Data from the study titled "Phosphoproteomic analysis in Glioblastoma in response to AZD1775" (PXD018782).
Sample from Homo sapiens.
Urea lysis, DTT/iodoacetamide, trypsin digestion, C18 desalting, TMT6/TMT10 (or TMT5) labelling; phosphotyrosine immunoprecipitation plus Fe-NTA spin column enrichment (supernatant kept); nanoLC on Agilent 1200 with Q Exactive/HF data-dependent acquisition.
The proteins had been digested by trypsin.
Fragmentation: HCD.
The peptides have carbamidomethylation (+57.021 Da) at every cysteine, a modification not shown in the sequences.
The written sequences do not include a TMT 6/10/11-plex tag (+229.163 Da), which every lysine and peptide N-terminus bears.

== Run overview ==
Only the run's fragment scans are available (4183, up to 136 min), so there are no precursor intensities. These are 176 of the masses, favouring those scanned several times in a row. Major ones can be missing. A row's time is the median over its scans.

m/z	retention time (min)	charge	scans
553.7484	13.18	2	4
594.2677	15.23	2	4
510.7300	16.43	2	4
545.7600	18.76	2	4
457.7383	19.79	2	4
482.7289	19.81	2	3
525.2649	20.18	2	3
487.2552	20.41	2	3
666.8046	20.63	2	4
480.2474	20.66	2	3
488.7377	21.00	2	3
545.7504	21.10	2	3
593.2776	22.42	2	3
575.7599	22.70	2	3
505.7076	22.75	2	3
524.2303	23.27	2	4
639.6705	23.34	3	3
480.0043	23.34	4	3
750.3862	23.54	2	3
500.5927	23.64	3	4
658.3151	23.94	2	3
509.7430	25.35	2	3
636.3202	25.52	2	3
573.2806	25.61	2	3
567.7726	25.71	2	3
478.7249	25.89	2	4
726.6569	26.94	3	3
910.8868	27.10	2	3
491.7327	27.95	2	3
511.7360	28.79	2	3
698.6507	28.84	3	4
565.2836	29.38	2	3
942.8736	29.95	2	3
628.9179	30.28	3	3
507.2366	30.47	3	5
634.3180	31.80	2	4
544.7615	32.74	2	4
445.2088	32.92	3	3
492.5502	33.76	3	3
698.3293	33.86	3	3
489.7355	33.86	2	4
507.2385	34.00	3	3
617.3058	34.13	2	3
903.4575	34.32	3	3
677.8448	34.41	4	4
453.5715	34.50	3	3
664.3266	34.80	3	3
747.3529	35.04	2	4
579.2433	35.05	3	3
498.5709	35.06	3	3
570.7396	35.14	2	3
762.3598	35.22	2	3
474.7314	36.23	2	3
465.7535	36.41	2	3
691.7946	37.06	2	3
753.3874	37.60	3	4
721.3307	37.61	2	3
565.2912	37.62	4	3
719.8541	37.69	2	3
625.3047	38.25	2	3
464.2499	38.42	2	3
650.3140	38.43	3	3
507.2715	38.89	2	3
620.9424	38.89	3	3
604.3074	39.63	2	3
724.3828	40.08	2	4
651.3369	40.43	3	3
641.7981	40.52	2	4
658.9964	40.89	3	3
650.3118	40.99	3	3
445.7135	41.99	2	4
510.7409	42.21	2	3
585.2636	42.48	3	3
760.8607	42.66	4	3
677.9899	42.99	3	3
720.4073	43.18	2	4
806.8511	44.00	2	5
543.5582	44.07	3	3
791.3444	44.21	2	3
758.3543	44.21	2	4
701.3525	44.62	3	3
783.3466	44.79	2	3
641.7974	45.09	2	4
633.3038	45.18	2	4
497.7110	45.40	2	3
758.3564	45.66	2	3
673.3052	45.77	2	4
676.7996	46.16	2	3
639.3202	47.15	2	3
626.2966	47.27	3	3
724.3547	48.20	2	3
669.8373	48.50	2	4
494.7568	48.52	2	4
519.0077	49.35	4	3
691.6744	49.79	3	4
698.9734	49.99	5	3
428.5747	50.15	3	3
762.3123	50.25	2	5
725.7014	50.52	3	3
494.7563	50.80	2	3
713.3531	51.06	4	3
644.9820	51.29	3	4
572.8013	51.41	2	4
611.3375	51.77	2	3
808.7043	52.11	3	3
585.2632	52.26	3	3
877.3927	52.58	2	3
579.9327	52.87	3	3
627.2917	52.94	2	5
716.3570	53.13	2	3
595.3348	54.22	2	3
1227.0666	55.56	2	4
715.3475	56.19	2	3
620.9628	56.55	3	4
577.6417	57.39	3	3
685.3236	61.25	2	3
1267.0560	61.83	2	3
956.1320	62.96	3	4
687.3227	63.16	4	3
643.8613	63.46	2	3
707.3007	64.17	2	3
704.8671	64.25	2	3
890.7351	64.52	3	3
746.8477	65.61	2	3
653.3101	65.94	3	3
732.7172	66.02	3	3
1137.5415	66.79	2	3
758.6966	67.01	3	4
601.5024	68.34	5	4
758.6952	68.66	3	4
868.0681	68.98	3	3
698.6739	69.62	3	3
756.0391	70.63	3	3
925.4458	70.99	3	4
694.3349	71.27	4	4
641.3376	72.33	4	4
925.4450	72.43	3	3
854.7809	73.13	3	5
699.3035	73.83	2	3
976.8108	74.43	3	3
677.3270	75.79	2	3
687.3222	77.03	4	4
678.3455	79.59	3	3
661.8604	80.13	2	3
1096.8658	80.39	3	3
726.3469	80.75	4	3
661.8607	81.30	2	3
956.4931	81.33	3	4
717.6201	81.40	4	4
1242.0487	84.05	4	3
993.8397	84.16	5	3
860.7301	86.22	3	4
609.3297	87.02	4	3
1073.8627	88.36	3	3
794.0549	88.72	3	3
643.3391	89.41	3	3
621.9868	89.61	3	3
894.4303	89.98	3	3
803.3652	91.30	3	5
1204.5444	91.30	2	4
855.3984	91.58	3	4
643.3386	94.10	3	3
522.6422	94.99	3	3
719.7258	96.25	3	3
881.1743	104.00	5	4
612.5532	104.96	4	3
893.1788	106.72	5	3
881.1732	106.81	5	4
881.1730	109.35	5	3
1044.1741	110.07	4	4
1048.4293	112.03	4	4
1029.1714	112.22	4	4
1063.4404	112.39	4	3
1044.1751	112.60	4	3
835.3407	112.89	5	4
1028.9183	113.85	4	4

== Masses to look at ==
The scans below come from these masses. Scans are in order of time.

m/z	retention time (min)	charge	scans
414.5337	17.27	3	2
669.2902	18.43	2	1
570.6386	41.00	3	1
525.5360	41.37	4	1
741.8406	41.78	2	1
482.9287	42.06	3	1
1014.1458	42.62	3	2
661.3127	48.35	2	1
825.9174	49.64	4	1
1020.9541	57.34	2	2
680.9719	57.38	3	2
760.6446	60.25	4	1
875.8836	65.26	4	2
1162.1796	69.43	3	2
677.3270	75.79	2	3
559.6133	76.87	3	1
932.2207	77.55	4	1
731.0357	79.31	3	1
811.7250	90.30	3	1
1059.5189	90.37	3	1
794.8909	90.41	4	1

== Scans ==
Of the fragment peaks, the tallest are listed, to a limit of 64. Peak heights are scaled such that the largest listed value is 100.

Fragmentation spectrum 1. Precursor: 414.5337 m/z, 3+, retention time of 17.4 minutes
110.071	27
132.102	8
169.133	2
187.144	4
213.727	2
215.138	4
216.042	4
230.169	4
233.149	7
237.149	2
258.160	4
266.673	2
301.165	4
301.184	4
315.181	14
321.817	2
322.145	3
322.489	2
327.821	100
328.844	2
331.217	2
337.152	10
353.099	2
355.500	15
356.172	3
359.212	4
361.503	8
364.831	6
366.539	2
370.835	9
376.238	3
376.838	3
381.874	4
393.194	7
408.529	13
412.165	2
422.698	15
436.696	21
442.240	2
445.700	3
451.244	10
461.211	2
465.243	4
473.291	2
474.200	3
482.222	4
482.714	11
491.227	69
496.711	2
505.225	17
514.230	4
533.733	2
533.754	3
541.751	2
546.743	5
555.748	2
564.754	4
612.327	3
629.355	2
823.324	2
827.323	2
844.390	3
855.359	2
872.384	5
Candidate peptides:
  ERNY[+79.9663]HTL, 99%
Explained peaks:
132.102 y(1)+
233.149 y(2)+
359.212 b(1)+
258.160 b(2)++
629.355 b(3)+
315.181 b(3)++
872.384 b(4)+
436.696 b(4)++
505.225 b(5)++
555.748 b(6)++
215.138 y(2)-H2O+
612.327 b(3)-NH3+
855.359 b(4)-NH3+
496.711 b(5)-NH3++
546.743 b(6)-H2O++
331.217 a(1)+
844.390 a(4)+
381.874 precursor-H3PO4+++
408.529 precursor-H2O+++
110.071 imm. H
216.042 imm. Y(ph)
230.169 whole tag

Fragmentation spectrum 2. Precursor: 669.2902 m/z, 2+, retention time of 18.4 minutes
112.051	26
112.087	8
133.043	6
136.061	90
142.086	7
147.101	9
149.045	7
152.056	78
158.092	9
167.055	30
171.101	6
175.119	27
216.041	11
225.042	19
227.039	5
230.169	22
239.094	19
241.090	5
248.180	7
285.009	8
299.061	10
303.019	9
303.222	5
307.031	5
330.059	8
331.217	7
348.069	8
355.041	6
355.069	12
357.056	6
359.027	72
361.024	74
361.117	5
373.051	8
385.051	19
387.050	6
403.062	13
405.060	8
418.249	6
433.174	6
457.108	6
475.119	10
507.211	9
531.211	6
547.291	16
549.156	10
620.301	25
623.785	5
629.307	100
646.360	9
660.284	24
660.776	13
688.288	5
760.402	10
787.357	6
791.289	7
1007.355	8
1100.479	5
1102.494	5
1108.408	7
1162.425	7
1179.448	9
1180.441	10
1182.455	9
Candidate peptides:
  TSEVNCY[+79.9663]R, 99%
Explained peaks:
175.119 y(1)+
791.289 y(5)+
1007.355 y(7)+
331.217 b(1)+
418.249 b(2)+
547.291 b(3)+
646.360 b(4)+
760.402 b(5)+
158.092 y(1)-NH3+
303.222 a(1)+
620.301 precursor-H3PO4++
660.284 precursor-H2O++
660.776 precursor-NH3++
112.087 imm. R-NH3
133.043 imm. C(cam)
216.041 imm. Y(ph)
230.169 whole tag

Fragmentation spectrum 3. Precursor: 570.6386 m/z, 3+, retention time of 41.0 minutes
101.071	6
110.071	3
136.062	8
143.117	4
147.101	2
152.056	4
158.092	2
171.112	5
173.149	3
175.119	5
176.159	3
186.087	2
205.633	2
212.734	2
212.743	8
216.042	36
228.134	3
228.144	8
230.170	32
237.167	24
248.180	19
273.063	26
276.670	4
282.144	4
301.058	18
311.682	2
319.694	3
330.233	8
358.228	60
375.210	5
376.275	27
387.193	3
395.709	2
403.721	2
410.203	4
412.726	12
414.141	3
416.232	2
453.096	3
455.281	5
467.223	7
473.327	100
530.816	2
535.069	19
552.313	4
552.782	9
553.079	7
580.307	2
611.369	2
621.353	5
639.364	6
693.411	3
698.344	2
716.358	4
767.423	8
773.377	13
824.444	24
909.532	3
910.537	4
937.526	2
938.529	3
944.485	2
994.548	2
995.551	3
Candidate peptides:
  QPPSQGLGY[+79.9663]PK, 99%
Explained peaks:
376.275 y(1)+
473.327 y(2)+
237.167 y(2)++
716.358 y(3)+
773.377 y(4)+
387.193 y(4)++
358.228 b(1)+
455.281 b(2)+
639.364 b(4)+
767.423 b(5)+
824.444 b(6)+
937.526 b(7)+
994.548 b(8)+
698.344 y(3)-H2O+
621.353 b(4)-H2O+
330.233 a(1)+
611.369 a(4)+
909.532 a(7)+
143.117 GL-CO internal
158.092 QG-CO internal
171.112 GL internal
186.087 QG internal
228.134 GLG internal
273.063 GY[+79.9663]-CO internal
282.144 PPS internal
301.058 GY[+79.9663] internal
410.203 PPSQ internal
414.141 LGY[+79.9663] internal
467.223 PPSQG internal
580.307 PPSQGL internal
101.071 imm. Q
216.042 imm. Y(ph)
230.170 whole tag
938.529 b(7)+ M+1
995.551 b(8)+ M+1

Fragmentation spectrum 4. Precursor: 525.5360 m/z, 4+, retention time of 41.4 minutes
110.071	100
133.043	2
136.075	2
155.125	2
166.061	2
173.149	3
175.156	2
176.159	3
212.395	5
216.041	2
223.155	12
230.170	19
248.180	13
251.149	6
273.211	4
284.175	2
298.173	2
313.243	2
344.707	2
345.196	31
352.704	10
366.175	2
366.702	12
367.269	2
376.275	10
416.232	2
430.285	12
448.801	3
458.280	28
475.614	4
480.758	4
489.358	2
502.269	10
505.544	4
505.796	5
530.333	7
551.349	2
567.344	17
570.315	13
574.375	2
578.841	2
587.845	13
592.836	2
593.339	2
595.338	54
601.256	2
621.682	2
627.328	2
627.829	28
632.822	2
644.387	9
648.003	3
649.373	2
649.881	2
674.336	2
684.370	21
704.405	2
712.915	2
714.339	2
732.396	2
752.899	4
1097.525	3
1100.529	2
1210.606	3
Candidate peptides:
  DIHHIDY[+79.9663]YKK, 90%
  DIHHIDYY[+79.9663]KK, 5%
Explained peaks, assuming the first:
376.275 y(1)+
367.269 y(2)++
448.801 y(3)++
570.315 y(4)++
627.829 y(5)++
684.370 y(6)++
752.899 y(7)++
502.269 y(7)+++
345.196 b(1)+
458.280 b(2)+
595.338 b(3)+
298.173 b(3)++
732.396 b(4)+
366.702 b(4)++
480.758 b(6)++
430.285 a(2)+
567.344 a(3)+
704.405 a(4)+
223.155 IH-CO internal
251.149 IH internal
366.175 HID internal
110.071 imm. H
136.075 imm. Y
216.041 imm. Y(ph)
230.170 whole tag

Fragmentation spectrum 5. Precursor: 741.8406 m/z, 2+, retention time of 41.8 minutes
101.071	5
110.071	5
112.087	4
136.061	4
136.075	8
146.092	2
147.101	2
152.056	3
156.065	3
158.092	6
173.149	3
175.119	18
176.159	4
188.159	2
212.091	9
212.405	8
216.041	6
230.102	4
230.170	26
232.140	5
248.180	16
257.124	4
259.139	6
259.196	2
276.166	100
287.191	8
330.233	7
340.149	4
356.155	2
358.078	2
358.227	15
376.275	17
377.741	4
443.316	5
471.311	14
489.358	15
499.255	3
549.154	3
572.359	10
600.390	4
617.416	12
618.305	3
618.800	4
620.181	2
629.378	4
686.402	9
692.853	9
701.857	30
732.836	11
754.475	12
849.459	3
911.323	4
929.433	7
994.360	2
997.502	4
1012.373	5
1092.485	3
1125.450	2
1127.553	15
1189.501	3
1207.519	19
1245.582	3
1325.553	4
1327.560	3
Candidate peptides:
  GALTGGY[+79.9663]YDTR, 65%
  GALTGGYY[+79.9663]DTR, 35%
Explained peaks, assuming the first:
175.119 y(1)+
276.166 y(2)+
911.323 y(7)+
1012.373 y(8)+
1125.450 y(9)+
287.191 b(1)+
358.227 b(2)+
471.311 b(3)+
572.359 b(4)+
629.378 b(5)+
686.402 b(6)+
929.433 b(7)+
1092.485 b(8)+
1207.519 b(9)+
158.092 y(1)-NH3+
259.139 y(2)-NH3+
994.360 y(8)-H2O+
1189.501 b(9)-H2O+
259.196 a(1)+
330.233 a(2)+
443.316 a(3)+
692.853 precursor-H3PO4++
732.836 precursor-H2O++
358.078 GGY[+79.9663] internal
112.087 imm. R-NH3
136.075 imm. Y
216.041 imm. Y(ph)
230.170 whole tag

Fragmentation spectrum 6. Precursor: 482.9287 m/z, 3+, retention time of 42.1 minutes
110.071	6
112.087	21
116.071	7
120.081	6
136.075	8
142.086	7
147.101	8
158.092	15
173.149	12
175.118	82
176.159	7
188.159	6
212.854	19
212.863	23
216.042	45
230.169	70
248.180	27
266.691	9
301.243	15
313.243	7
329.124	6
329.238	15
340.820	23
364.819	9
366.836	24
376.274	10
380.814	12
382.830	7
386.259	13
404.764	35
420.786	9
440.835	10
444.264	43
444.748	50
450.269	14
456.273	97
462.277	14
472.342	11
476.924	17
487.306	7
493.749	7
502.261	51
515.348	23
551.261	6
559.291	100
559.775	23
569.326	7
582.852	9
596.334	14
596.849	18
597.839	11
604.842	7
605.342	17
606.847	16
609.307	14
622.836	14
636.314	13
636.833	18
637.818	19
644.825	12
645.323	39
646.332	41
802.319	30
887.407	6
Candidate peptides:
  VDDY[+79.9663]IKR, 99%
Explained peaks:
175.118 y(1)+
266.691 y(2)++
444.748 y(4)++
502.261 y(5)++
559.775 y(6)++
329.238 b(1)+
444.264 b(2)+
559.291 b(3)+
802.319 b(4)+
636.833 b(6)++
158.092 y(1)-NH3+
515.348 y(2)-NH3+
493.749 y(5)-NH3++
551.261 y(6)-NH3++
301.243 a(1)+
450.269 precursor-H3PO4+++
476.924 precursor-H2O+++
112.087 imm. R-NH3
136.075 imm. Y
216.042 imm. Y(ph)
230.169 whole tag

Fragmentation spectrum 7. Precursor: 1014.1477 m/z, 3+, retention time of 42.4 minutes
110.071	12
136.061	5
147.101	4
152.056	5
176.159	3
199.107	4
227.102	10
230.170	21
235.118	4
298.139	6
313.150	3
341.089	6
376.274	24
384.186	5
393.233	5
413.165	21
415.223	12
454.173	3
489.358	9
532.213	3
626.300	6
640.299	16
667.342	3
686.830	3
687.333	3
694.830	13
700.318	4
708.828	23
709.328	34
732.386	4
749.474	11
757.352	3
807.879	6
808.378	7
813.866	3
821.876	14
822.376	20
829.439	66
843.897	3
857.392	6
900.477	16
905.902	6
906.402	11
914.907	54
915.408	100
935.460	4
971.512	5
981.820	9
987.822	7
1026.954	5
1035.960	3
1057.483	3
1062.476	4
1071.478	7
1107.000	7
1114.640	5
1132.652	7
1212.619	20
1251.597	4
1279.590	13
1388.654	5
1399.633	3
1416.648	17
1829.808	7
Candidate peptides:
  YCRPESQEHPEADPGSAAPY[+79.9663]LK, 99%
Explained peaks:
376.274 y(1)+
489.358 y(2)+
732.386 y(3)+
829.439 y(4)+
415.223 y(4)++
900.477 y(5)+
971.512 y(6)+
1212.619 y(9)+
393.233 b(1)+
935.460 b(5)+
1279.590 b(8)+
640.299 b(8)++
1416.648 b(9)+
708.828 b(9)++
757.352 b(10)++
821.876 b(11)++
857.392 b(12)++
914.907 b(13)++
1399.633 b(9)-NH3+
700.318 b(9)-NH3++
905.902 b(13)-H2O++
906.402 b(13)-NH3++
1026.954 b(16)-NH3++
1251.597 a(8)+
1388.654 a(9)+
199.107 PE-CO internal
227.102 PE internal
235.118 HP internal
298.139 PEA internal
313.150 PGSA internal
341.089 PY[+79.9663] internal
384.186 PGSAA internal
413.165 PEAD internal
454.173 PY[+79.9663]L internal
110.071 imm. H
230.170 whole tag
709.328 b(9)++ M+1
822.376 b(11)++ M+1
915.408 b(13)++ M+1

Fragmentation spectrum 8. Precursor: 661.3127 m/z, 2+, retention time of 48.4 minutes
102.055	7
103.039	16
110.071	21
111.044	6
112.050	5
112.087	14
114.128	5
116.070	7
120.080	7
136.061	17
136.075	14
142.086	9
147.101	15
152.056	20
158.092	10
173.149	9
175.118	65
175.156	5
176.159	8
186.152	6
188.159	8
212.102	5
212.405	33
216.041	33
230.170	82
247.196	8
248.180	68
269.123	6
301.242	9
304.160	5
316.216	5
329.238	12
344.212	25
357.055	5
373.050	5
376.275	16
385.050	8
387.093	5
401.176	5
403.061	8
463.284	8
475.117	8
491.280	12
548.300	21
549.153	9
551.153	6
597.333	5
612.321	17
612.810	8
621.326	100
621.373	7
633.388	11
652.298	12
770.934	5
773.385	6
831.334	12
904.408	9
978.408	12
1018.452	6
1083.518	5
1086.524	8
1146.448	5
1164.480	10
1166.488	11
Candidate peptides:
  NFGLY[+79.9663]NER, 99%
Explained peaks:
175.118 y(1)+
304.160 y(2)+
831.334 y(6)+
978.408 y(7)+
344.212 b(1)+
491.280 b(2)+
548.300 b(3)+
904.408 b(5)+
1018.452 b(6)+
158.092 y(1)-NH3+
401.176 y(3)-NH3+
316.216 a(1)+
463.284 a(2)+
612.321 precursor-H3PO4++
652.298 precursor-H2O++
102.055 imm. E
112.087 imm. R-NH3
120.080 imm. F
136.075 imm. Y
216.041 imm. Y(ph)
230.170 whole tag

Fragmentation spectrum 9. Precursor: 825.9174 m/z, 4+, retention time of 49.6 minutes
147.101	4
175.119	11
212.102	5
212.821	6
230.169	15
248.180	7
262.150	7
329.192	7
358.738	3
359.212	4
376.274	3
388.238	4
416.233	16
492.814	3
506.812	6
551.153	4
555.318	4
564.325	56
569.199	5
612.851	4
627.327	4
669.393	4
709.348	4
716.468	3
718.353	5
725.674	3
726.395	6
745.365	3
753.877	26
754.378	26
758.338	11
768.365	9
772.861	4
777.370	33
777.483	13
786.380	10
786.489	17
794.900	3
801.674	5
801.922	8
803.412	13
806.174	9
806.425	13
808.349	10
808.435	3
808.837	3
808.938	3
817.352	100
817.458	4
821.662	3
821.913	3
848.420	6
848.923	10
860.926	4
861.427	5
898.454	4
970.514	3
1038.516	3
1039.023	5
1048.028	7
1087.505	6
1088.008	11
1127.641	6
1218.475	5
Candidate peptides:
  EKPAQDPLY[+79.9663]DVPNASGGQAGGPQRPGR, 90%
Explained peaks:
175.119 y(1)+
329.192 y(3)+
753.877 y(16)++
803.412 y(17)++
860.926 y(18)++
1087.505 y(21)++
359.212 b(1)+
716.468 b(2)+
358.738 b(2)++
506.812 b(5)++
1127.641 b(6)+
564.325 b(6)++
612.851 b(7)++
669.393 b(8)++
848.420 b(10)++
1039.023 b(14)++
745.365 y(16)-NH3++
794.900 y(17)-NH3++
555.318 b(6)-H2O++
821.662 precursor-NH3++++
212.102 GGP internal
569.199 DPLY[+79.9663] internal
230.169 whole tag
754.378 y(16)++ M+1
821.913 precursor-NH3++++ M+1
848.923 b(10)++ M+1
861.427 y(18)++ M+1
1088.008 y(21)++ M+1

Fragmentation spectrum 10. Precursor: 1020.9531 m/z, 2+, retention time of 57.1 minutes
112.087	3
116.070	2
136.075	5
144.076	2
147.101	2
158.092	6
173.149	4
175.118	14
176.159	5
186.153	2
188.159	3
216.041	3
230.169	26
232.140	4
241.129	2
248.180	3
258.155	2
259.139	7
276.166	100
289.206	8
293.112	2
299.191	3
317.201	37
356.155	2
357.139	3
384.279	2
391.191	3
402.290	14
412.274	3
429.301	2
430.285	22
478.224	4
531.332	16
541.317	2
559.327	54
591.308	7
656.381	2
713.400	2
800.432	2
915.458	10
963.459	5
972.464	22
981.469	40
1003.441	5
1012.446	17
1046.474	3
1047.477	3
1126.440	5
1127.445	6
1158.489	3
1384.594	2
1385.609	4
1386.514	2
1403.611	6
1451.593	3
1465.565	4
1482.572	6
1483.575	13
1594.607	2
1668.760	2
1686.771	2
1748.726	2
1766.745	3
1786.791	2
Candidate peptides:
  SIEPGSDY[+79.9663]YELSDTR, 98%
Explained peaks:
175.118 y(1)+
276.166 y(2)+
391.191 y(3)+
478.224 y(4)+
591.308 y(5)+
1126.440 y(8)+
1482.572 y(12)+
317.201 b(1)+
430.285 b(2)+
559.327 b(3)+
656.381 b(4)+
713.400 b(5)+
800.432 b(6)+
915.458 b(7)+
1158.489 b(8)+
158.092 y(1)-NH3+
258.155 y(2)-H2O+
259.139 y(2)-NH3+
412.274 b(2)-H2O+
541.317 b(3)-H2O+
289.206 a(1)+
402.290 a(2)+
531.332 a(3)+
1012.446 precursor-NH3++
293.112 YE internal
357.139 PGSD internal
112.087 imm. R-NH3
136.075 imm. Y
216.041 imm. Y(ph)
230.169 whole tag
1127.445 y(8)+ M+1

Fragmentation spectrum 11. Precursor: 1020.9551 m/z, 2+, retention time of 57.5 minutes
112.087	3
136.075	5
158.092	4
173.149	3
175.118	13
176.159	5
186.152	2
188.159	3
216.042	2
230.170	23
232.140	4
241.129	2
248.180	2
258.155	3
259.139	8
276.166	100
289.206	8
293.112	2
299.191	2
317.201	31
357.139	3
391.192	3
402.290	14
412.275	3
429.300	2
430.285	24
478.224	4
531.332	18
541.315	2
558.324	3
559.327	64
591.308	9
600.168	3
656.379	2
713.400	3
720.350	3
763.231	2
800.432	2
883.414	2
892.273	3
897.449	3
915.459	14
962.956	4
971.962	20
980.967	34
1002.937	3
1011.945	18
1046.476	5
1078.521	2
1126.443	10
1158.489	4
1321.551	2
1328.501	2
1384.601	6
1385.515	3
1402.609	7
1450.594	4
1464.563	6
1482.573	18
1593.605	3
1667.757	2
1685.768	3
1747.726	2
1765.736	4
Same precursor as scan 10 and at about the same time. The peaks in common include that scan's b(8)+, y(1)+, y(2)+, y(3)+, y(4)+, y(5)+, y(8)+ and y(12)+.
Candidate peptides:
  SIEPGSDY[+79.9663]YELSDTR, 95%
Explained peaks:
175.118 y(1)+
276.166 y(2)+
391.192 y(3)+
478.224 y(4)+
591.308 y(5)+
720.350 y(6)+
883.414 y(7)+
1126.443 y(8)+
1328.501 y(10)+
1385.515 y(11)+
1482.573 y(12)+
317.201 b(1)+
430.285 b(2)+
559.327 b(3)+
656.379 b(4)+
713.400 b(5)+
800.432 b(6)+
915.459 b(7)+
1158.489 b(8)+
1321.551 b(9)+
1450.594 b(10)+
1765.736 b(13)+
158.092 y(1)-NH3+
258.155 y(2)-H2O+
259.139 y(2)-NH3+
1464.563 y(12)-H2O+
1593.605 y(13)-H2O+
412.275 b(2)-H2O+
541.315 b(3)-H2O+
897.449 b(7)-H2O+
1747.726 b(13)-H2O+
289.206 a(1)+
402.290 a(2)+
531.332 a(3)+
971.962 precursor-H3PO4++
1011.945 precursor-H2O++
293.112 YE internal
357.139 PGSD internal
600.168 PGSDY[+79.9663] internal
763.231 PGSDY[+79.9663]Y internal
112.087 imm. R-NH3
136.075 imm. Y
216.042 imm. Y(ph)
230.170 whole tag

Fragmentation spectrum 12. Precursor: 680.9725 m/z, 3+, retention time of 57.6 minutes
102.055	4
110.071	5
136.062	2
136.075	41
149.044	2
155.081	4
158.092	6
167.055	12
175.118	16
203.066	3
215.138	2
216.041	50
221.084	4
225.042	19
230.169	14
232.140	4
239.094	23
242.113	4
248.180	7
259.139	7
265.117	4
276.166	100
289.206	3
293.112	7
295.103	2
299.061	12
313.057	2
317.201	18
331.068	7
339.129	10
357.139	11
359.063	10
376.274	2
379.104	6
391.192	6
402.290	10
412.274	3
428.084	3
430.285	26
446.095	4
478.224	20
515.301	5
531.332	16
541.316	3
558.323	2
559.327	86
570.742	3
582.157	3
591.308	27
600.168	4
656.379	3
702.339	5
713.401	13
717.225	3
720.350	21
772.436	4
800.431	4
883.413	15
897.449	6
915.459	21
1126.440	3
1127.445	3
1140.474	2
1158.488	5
The same neutral mass as scan 11, in a different charge state and at about the same time. Shared peaks include that scan's y(1)+, y(2)+, y(3)+, y(4)+, y(5)+, y(6)+, y(7)+ and y(8)+.
Candidate peptides:
  SIEPGSDY[+79.9663]YELSDTR, 99%
Explained peaks:
175.118 y(1)+
276.166 y(2)+
391.192 y(3)+
478.224 y(4)+
591.308 y(5)+
720.350 y(6)+
883.413 y(7)+
1126.440 y(8)+
317.201 b(1)+
430.285 b(2)+
559.327 b(3)+
656.379 b(4)+
713.401 b(5)+
800.431 b(6)+
915.459 b(7)+
1158.488 b(8)+
158.092 y(1)-NH3+
259.139 y(2)-NH3+
702.339 y(6)-H2O+
412.274 b(2)-H2O+
541.316 b(3)-H2O+
897.449 b(7)-H2O+
1140.474 b(8)-H2O+
289.206 a(1)+
402.290 a(2)+
531.332 a(3)+
772.436 a(6)+
155.081 PG internal
203.066 SD internal
242.113 PGS internal
265.117 YE-CO internal
293.112 YE internal
331.068 DY[+79.9663]-CO internal
357.139 PGSD internal
359.063 DY[+79.9663] internal
428.084 SDY[+79.9663]-H2O internal
446.095 SDY[+79.9663] internal
600.168 PGSDY[+79.9663] internal
102.055 imm. E
136.075 imm. Y
216.041 imm. Y(ph)
230.169 whole tag
1127.445 y(8)+ M+1

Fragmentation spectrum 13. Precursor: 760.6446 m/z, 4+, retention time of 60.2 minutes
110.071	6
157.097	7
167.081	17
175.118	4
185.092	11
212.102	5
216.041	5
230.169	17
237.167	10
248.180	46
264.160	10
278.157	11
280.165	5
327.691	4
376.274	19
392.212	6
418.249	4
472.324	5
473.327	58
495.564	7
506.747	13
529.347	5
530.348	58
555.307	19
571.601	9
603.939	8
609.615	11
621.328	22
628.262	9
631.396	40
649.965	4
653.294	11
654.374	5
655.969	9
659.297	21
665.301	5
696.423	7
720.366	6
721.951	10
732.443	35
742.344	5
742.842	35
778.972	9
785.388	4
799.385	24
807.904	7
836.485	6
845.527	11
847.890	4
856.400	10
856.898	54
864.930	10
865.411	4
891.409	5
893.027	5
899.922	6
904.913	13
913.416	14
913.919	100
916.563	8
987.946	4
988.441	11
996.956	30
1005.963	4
Candidate peptides:
  TSPPT[+79.9663]PAMY[+79.9663]KFRPAFPTGPK at M+1, 45%
Explained peaks:
376.274 y(1)+
473.327 y(2)+
237.167 y(2)++
530.348 y(3)+
631.396 y(4)+
418.249 b(2)+
216.041 imm. Y(ph)
230.169 whole tag

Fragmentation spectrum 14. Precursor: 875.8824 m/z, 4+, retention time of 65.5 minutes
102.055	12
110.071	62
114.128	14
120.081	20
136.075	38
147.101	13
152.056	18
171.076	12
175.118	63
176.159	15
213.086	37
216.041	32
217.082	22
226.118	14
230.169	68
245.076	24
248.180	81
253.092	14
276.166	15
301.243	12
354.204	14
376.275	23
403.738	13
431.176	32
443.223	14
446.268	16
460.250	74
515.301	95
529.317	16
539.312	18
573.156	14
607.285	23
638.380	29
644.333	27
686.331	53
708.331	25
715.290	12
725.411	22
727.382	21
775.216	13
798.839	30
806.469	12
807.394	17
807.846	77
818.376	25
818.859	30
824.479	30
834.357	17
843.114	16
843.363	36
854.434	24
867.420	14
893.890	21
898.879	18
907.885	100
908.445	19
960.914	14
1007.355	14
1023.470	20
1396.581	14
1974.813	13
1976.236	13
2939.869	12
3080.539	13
Candidate peptides:
  THAVSVSETDDY[+79.9663]AEIIDEEDTYTM[+15.9949]PSTR, 90%
Explained peaks:
175.118 y(1)+
276.166 y(2)+
460.250 y(4)+
607.285 y(5)+
708.331 y(6)+
539.312 b(3)+
638.380 b(4)+
725.411 b(5)+
824.479 b(6)+
686.331 b(11)++
807.846 b(12)++
843.363 b(13)++
907.885 b(14)++
443.223 y(4)-NH3+
644.333 y(6)-CH4SO+
807.394 y(7)-CH4SO+
908.445 y(8)-CH4SO+
1023.470 y(9)-CH4SO+
1396.581 y(12)-CH4SO+
354.204 b(5)-H2O++
806.469 b(6)-H2O+
403.738 b(6)-H2O++
798.839 b(12)-H2O++
834.357 b(13)-H2O++
898.879 b(14)-H2O++
217.082 SE internal
245.076 DE internal
102.055 imm. E
110.071 imm. H
136.075 imm. Y
216.041 imm. Y(ph)
230.169 whole tag

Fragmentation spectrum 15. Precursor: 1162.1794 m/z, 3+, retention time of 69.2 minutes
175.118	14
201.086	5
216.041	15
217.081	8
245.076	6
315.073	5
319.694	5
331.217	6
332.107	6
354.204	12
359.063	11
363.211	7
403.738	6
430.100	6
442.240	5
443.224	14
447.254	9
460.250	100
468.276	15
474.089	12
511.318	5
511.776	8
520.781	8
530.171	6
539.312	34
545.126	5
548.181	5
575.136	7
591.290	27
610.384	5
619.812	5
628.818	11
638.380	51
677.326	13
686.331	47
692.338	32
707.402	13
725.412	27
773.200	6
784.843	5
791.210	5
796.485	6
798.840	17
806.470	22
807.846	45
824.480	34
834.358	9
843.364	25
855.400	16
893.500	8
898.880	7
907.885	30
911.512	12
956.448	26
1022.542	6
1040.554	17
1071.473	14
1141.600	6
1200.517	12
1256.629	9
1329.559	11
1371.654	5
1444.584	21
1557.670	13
Compared with scan 14, this peptide measures about 15.98 Da lighter. The peaks in common include that scan's b(5)+, b(6)+, b(11)++, b(12)++, b(13)++, b(14)++, y(1)+ and y(4)+. Moved by the same mass: that scan's y(5)+ to 591.290, y(6)+ to 692.338.
Candidate peptides:
  THAVSVSETDDY[+79.9663]AEIIDEEDTYTMPSTR, 99%
Explained peaks:
175.118 y(1)+
460.250 y(4)+
591.290 y(5)+
692.338 y(6)+
855.400 y(7)+
956.448 y(8)+
1071.473 y(9)+
1200.517 y(10)+
1329.559 y(11)+
1444.584 y(12)+
1557.670 y(13)+
331.217 b(1)+
468.276 b(2)+
539.312 b(3)+
638.380 b(4)+
319.694 b(4)++
725.412 b(5)+
363.211 b(5)++
824.480 b(6)+
911.512 b(7)+
1040.554 b(8)+
520.781 b(8)++
1141.600 b(9)+
1256.629 b(10)+
628.818 b(10)++
1371.654 b(11)+
686.331 b(11)++
807.846 b(12)++
843.364 b(13)++
907.885 b(14)++
442.240 y(4)-H2O+
443.224 y(4)-NH3+
707.402 b(5)-H2O+
354.204 b(5)-H2O++
806.470 b(6)-H2O+
403.738 b(6)-H2O++
893.500 b(7)-H2O+
447.254 b(7)-H2O++
1022.542 b(8)-H2O+
511.776 b(8)-H2O++
619.812 b(10)-H2O++
677.326 b(11)-H2O++
798.840 b(12)-H2O++
834.358 b(13)-H2O++
898.880 b(14)-H2O++
511.318 a(3)+
610.384 a(4)+
796.485 a(6)+
201.086 AE internal
217.081 SE internal
245.076 DE internal
315.073 Y[+79.9663]A internal
332.107 TDD internal
359.063 DY[+79.9663] internal
430.100 DY[+79.9663]A internal
474.089 DDY[+79.9663] internal
545.126 DDY[+79.9663]A internal
575.136 TDDY[+79.9663] internal
216.041 imm. Y(ph)

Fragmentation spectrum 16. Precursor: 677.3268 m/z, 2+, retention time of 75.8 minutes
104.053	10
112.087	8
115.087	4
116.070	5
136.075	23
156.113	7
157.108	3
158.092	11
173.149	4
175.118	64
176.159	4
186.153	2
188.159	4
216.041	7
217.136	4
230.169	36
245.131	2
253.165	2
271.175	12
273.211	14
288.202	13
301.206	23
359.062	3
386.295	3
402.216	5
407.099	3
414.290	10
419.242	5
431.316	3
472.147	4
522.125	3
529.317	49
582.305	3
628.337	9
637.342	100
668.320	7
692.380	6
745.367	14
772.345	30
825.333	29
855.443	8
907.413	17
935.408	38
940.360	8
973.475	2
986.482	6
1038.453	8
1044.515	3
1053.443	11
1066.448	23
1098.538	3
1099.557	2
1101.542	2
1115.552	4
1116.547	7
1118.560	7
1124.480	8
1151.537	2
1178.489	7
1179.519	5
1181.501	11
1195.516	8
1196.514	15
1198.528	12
Candidate peptides:
  ALDY[+79.9663]YMLR, 95%
Explained peaks:
175.118 y(1)+
288.202 y(2)+
419.242 y(3)+
582.305 y(4)+
825.333 y(5)+
940.360 y(6)+
1053.443 y(7)+
301.206 b(1)+
414.290 b(2)+
529.317 b(3)+
772.345 b(4)+
935.408 b(5)+
1066.448 b(6)+
157.108 y(1)-H2O+
158.092 y(1)-NH3+
271.175 y(2)-NH3+
402.216 y(3)-NH3+
273.211 a(1)+
386.295 a(2)+
907.413 a(5)+
1038.453 a(6)+
628.337 precursor-H3PO4++
668.320 precursor-H2O++
217.136 ML-CO internal
245.131 ML internal
359.062 DY[+79.9663] internal
407.099 Y[+79.9663]Y internal
472.147 LDY[+79.9663] internal
522.125 DY[+79.9663]Y internal
104.053 imm. M
112.087 imm. R-NH3
136.075 imm. Y
216.041 imm. Y(ph)
230.169 whole tag

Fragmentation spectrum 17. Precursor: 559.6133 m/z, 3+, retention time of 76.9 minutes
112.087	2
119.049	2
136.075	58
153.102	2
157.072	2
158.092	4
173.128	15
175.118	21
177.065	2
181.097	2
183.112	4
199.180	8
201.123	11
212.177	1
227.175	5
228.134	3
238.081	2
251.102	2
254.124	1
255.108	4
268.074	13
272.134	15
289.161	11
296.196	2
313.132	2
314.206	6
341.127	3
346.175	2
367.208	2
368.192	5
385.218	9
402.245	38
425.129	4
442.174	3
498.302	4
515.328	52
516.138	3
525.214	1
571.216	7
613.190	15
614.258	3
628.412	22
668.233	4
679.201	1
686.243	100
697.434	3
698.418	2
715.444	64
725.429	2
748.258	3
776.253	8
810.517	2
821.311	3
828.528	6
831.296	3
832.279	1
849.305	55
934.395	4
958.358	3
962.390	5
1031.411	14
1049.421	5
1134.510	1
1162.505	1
Candidate peptides: unidentified

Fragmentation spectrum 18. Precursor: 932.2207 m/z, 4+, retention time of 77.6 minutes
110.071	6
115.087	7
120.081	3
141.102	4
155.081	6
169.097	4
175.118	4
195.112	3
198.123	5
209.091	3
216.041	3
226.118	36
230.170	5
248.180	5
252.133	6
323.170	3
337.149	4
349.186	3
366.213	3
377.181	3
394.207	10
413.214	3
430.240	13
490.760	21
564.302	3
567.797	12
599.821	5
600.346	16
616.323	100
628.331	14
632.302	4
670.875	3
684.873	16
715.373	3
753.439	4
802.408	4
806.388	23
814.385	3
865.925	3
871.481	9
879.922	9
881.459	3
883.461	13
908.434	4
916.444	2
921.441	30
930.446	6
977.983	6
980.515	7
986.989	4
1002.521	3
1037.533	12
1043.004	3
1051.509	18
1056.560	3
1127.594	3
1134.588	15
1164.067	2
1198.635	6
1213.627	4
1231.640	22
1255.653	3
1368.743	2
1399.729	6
Candidate peptides:
  LREQDANAAGLY[+79.9663]FTLEPQPAPPGPPADAVPTGR, 98%
Explained peaks:
175.118 y(1)+
430.240 y(4)+
600.346 y(6)+
715.373 y(7)+
883.461 y(9)+
980.515 y(10)+
490.760 y(10)++
1037.533 y(11)+
1134.588 y(12)+
567.797 y(12)++
1231.640 y(13)+
616.323 y(13)++
1399.729 y(15)+
871.481 b(5)+
1056.560 b(7)+
1127.594 b(8)+
564.302 b(8)++
1198.635 b(9)+
599.821 b(9)++
1255.653 b(10)+
628.331 b(10)++
1368.743 b(11)+
684.873 b(11)++
806.388 b(12)++
879.922 b(13)++
930.446 b(14)++
986.989 b(15)++
1051.509 b(16)++
1164.067 b(18)++
413.214 y(4)-NH3+
349.186 y(7)-H2O++
1213.627 y(13)-H2O+
921.441 b(14)-H2O++
977.983 b(15)-H2O++
1043.004 b(16)-NH3++
141.102 PA-CO internal
155.081 PG internal
169.097 PA internal
195.112 PP internal
198.123 PQ-CO internal
226.118 PQ internal
252.133 PPG internal
323.170 PQP internal
394.207 PQPA internal
120.081 imm. F
216.041 imm. Y(ph)
230.170 whole tag

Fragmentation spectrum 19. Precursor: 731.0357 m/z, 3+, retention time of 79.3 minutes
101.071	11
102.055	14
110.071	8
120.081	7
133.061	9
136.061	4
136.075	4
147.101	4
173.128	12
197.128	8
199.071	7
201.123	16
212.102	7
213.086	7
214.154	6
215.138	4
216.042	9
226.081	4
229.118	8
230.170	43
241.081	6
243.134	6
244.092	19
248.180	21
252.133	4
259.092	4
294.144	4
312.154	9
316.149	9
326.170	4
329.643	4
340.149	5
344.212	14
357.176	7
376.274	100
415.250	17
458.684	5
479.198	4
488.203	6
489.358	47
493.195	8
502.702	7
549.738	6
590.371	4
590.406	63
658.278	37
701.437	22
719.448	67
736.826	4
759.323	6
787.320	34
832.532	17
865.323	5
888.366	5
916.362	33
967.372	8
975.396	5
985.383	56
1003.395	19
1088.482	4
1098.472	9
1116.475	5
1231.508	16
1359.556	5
Candidate peptides:
  NAY[+79.9663]EESLDQLETLK, 99%
Explained peaks:
376.274 y(1)+
489.358 y(2)+
590.406 y(3)+
719.448 y(4)+
832.532 y(5)+
344.212 b(1)+
415.250 b(2)+
658.278 b(3)+
787.320 b(4)+
916.362 b(5)+
1003.395 b(6)+
1116.475 b(7)+
1231.508 b(8)+
1359.556 b(9)+
701.437 y(4)-H2O+
985.383 b(6)-H2O+
1098.472 b(7)-H2O+
759.323 a(4)+
888.366 a(5)+
975.396 a(6)+
1088.482 a(7)+
173.128 SL-CO internal
197.128 TL-H2O internal
201.123 SL internal
215.138 TL internal
229.118 LD internal
241.081 EE-H2O internal
243.134 LE internal
244.092 DQ internal
259.092 EE internal
316.149 SLD internal
357.176 LDQ internal
101.071 imm. Q
102.055 imm. E
136.075 imm. Y
216.042 imm. Y(ph)
230.170 whole tag

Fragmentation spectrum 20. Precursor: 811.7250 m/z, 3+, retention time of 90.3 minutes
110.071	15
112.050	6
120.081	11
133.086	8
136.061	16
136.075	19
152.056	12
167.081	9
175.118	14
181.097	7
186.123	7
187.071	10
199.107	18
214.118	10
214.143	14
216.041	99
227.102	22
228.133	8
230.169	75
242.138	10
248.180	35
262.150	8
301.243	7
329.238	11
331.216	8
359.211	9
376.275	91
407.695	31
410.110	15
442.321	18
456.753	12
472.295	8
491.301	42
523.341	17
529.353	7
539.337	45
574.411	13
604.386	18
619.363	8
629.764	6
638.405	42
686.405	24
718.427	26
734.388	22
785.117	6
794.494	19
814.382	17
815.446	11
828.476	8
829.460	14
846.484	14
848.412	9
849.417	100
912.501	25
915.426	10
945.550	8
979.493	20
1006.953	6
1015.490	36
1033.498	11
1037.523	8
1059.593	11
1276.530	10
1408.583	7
Candidate peptides:
  VISYGDDY[+79.9663]ADLPEYFK, 95%
  VISY[+79.9663]GDDYADLPEYFK, 5%
Explained peaks, assuming the first:
376.275 y(1)+
523.341 y(2)+
686.405 y(3)+
815.446 y(4)+
912.501 y(5)+
456.753 y(5)++
329.238 b(1)+
442.321 b(2)+
529.353 b(3)+
979.493 b(7)+
1408.583 b(10)+
301.243 a(1)+
120.081 imm. F
136.075 imm. Y
216.041 imm. Y(ph)
230.169 whole tag

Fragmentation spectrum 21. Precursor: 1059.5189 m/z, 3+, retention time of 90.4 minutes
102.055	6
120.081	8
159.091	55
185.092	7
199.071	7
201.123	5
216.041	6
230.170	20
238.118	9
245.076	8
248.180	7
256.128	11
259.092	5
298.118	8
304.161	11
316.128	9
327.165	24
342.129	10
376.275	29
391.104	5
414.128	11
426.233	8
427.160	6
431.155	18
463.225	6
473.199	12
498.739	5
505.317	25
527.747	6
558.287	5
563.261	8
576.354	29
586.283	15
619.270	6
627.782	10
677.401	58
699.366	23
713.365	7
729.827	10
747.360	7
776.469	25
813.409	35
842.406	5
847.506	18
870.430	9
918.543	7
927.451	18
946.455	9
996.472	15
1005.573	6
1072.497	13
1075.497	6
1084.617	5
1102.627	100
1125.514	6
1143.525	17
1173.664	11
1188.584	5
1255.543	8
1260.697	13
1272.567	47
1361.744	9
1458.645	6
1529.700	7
Candidate peptides:
  Y[+79.9663]ILNGGSEEWEDLTSAPSAAVTAEK, 99%
Explained peaks:
376.275 y(1)+
505.317 y(2)+
576.354 y(3)+
677.401 y(4)+
776.469 y(5)+
847.506 y(6)+
918.543 y(7)+
1005.573 y(8)+
1102.627 y(9)+
1173.664 y(10)+
1260.697 y(11)+
1361.744 y(12)+
473.199 b(1)+
586.283 b(2)+
699.366 b(3)+
813.409 b(4)+
870.430 b(5)+
927.451 b(6)+
1143.525 b(8)+
1272.567 b(9)+
1458.645 b(10)+
1084.617 y(9)-H2O+
996.472 b(7)-H2O+
1125.514 b(8)-H2O+
1255.543 b(9)-NH3+
558.287 a(2)+
185.092 PS internal
201.123 VT internal
238.118 SAP-H2O internal
245.076 ED internal
256.128 SAP internal
259.092 EE internal
298.118 EW-H2O internal
316.128 EW internal
327.165 APSA internal
426.233 PSAAV internal
431.155 WED internal
102.055 imm. E
159.091 imm. W
216.041 imm. Y(ph)
230.170 whole tag

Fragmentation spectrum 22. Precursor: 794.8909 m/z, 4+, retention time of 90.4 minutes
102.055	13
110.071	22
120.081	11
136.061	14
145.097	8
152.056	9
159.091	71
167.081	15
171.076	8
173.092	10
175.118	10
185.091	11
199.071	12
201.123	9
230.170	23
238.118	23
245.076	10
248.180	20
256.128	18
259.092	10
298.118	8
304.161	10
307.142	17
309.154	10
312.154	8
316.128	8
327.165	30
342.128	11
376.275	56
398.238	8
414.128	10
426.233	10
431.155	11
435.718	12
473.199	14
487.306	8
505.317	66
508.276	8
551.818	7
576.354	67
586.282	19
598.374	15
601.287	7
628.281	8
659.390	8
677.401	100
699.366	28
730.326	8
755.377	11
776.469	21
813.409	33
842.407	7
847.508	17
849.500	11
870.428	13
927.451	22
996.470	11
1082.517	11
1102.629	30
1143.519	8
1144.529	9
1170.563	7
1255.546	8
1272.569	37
The same neutral mass as scan 21, at another charge and at about the same time. Recurring here: that scan's b(9)+, y(1)+, y(2)+, y(3)+, y(4)+, y(5)+, y(6)+ and y(9)+.
Candidate peptides:
  Y[+79.9663]ILNGGSEEWEDLTSAPSAAVTAEK, 99%
Explained peaks:
376.275 y(1)+
505.317 y(2)+
576.354 y(3)+
677.401 y(4)+
776.469 y(5)+
847.508 y(6)+
1102.629 y(9)+
551.818 y(9)++
473.199 b(1)+
586.282 b(2)+
699.366 b(3)+
813.409 b(4)+
870.428 b(5)+
927.451 b(6)+
1143.519 b(8)+
1272.569 b(9)+
487.306 y(2)-H2O+
659.390 y(4)-H2O+
996.470 b(7)-H2O+
1255.546 b(9)-NH3+
145.097 TA-CO internal
167.081 PS-H2O internal
173.092 TA internal
185.091 PS internal
201.123 VT internal
238.118 SAP-H2O internal
245.076 ED internal
256.128 SAP internal
259.092 EE internal
298.118 EW-H2O internal
316.128 EW internal
327.165 APSA internal
398.238 ILNG internal
426.233 PSAAV internal
431.155 WED internal
102.055 imm. E
159.091 imm. W
230.170 whole tag
1144.529 b(8)+ M+1

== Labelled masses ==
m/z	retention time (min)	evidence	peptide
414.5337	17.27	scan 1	ERNY[+79.9663]HTL
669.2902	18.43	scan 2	TSEVNCY[+79.9663]R
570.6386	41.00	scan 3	QPPSQGLGY[+79.9663]PK
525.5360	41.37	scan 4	DIHHIDY[+79.9663]YKK (site uncertain)
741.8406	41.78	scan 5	GALTGGY[+79.9663]YDTR (site uncertain)
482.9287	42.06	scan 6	VDDY[+79.9663]IKR
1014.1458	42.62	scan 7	YCRPESQEHPEADPGSAAPY[+79.9663]LK
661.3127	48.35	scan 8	NFGLY[+79.9663]NER
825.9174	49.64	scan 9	EKPAQDPLY[+79.9663]DVPNASGGQAGGPQRPGR
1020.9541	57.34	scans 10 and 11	SIEPGSDY[+79.9663]YELSDTR
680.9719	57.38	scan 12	SIEPGSDY[+79.9663]YELSDTR
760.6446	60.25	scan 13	TSPPT[+79.9663]PAMY[+79.9663]KFRPAFPTGPK at M+1 (only a guess)
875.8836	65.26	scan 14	THAVSVSETDDY[+79.9663]AEIIDEEDTYTM[+15.9949]PSTR
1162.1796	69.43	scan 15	THAVSVSETDDY[+79.9663]AEIIDEEDTYTMPSTR
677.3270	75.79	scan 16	ALDY[+79.9663]YMLR
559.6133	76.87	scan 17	unknown
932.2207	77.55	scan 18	LREQDANAAGLY[+79.9663]FTLEPQPAPPGPPADAVPTGR
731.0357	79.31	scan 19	NAY[+79.9663]EESLDQLETLK
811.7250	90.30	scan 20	VISYGDDY[+79.9663]ADLPEYFK (site uncertain)
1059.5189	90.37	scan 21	Y[+79.9663]ILNGGSEEWEDLTSAPSAAVTAEK
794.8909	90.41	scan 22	Y[+79.9663]ILNGGSEEWEDLTSAPSAAVTAEK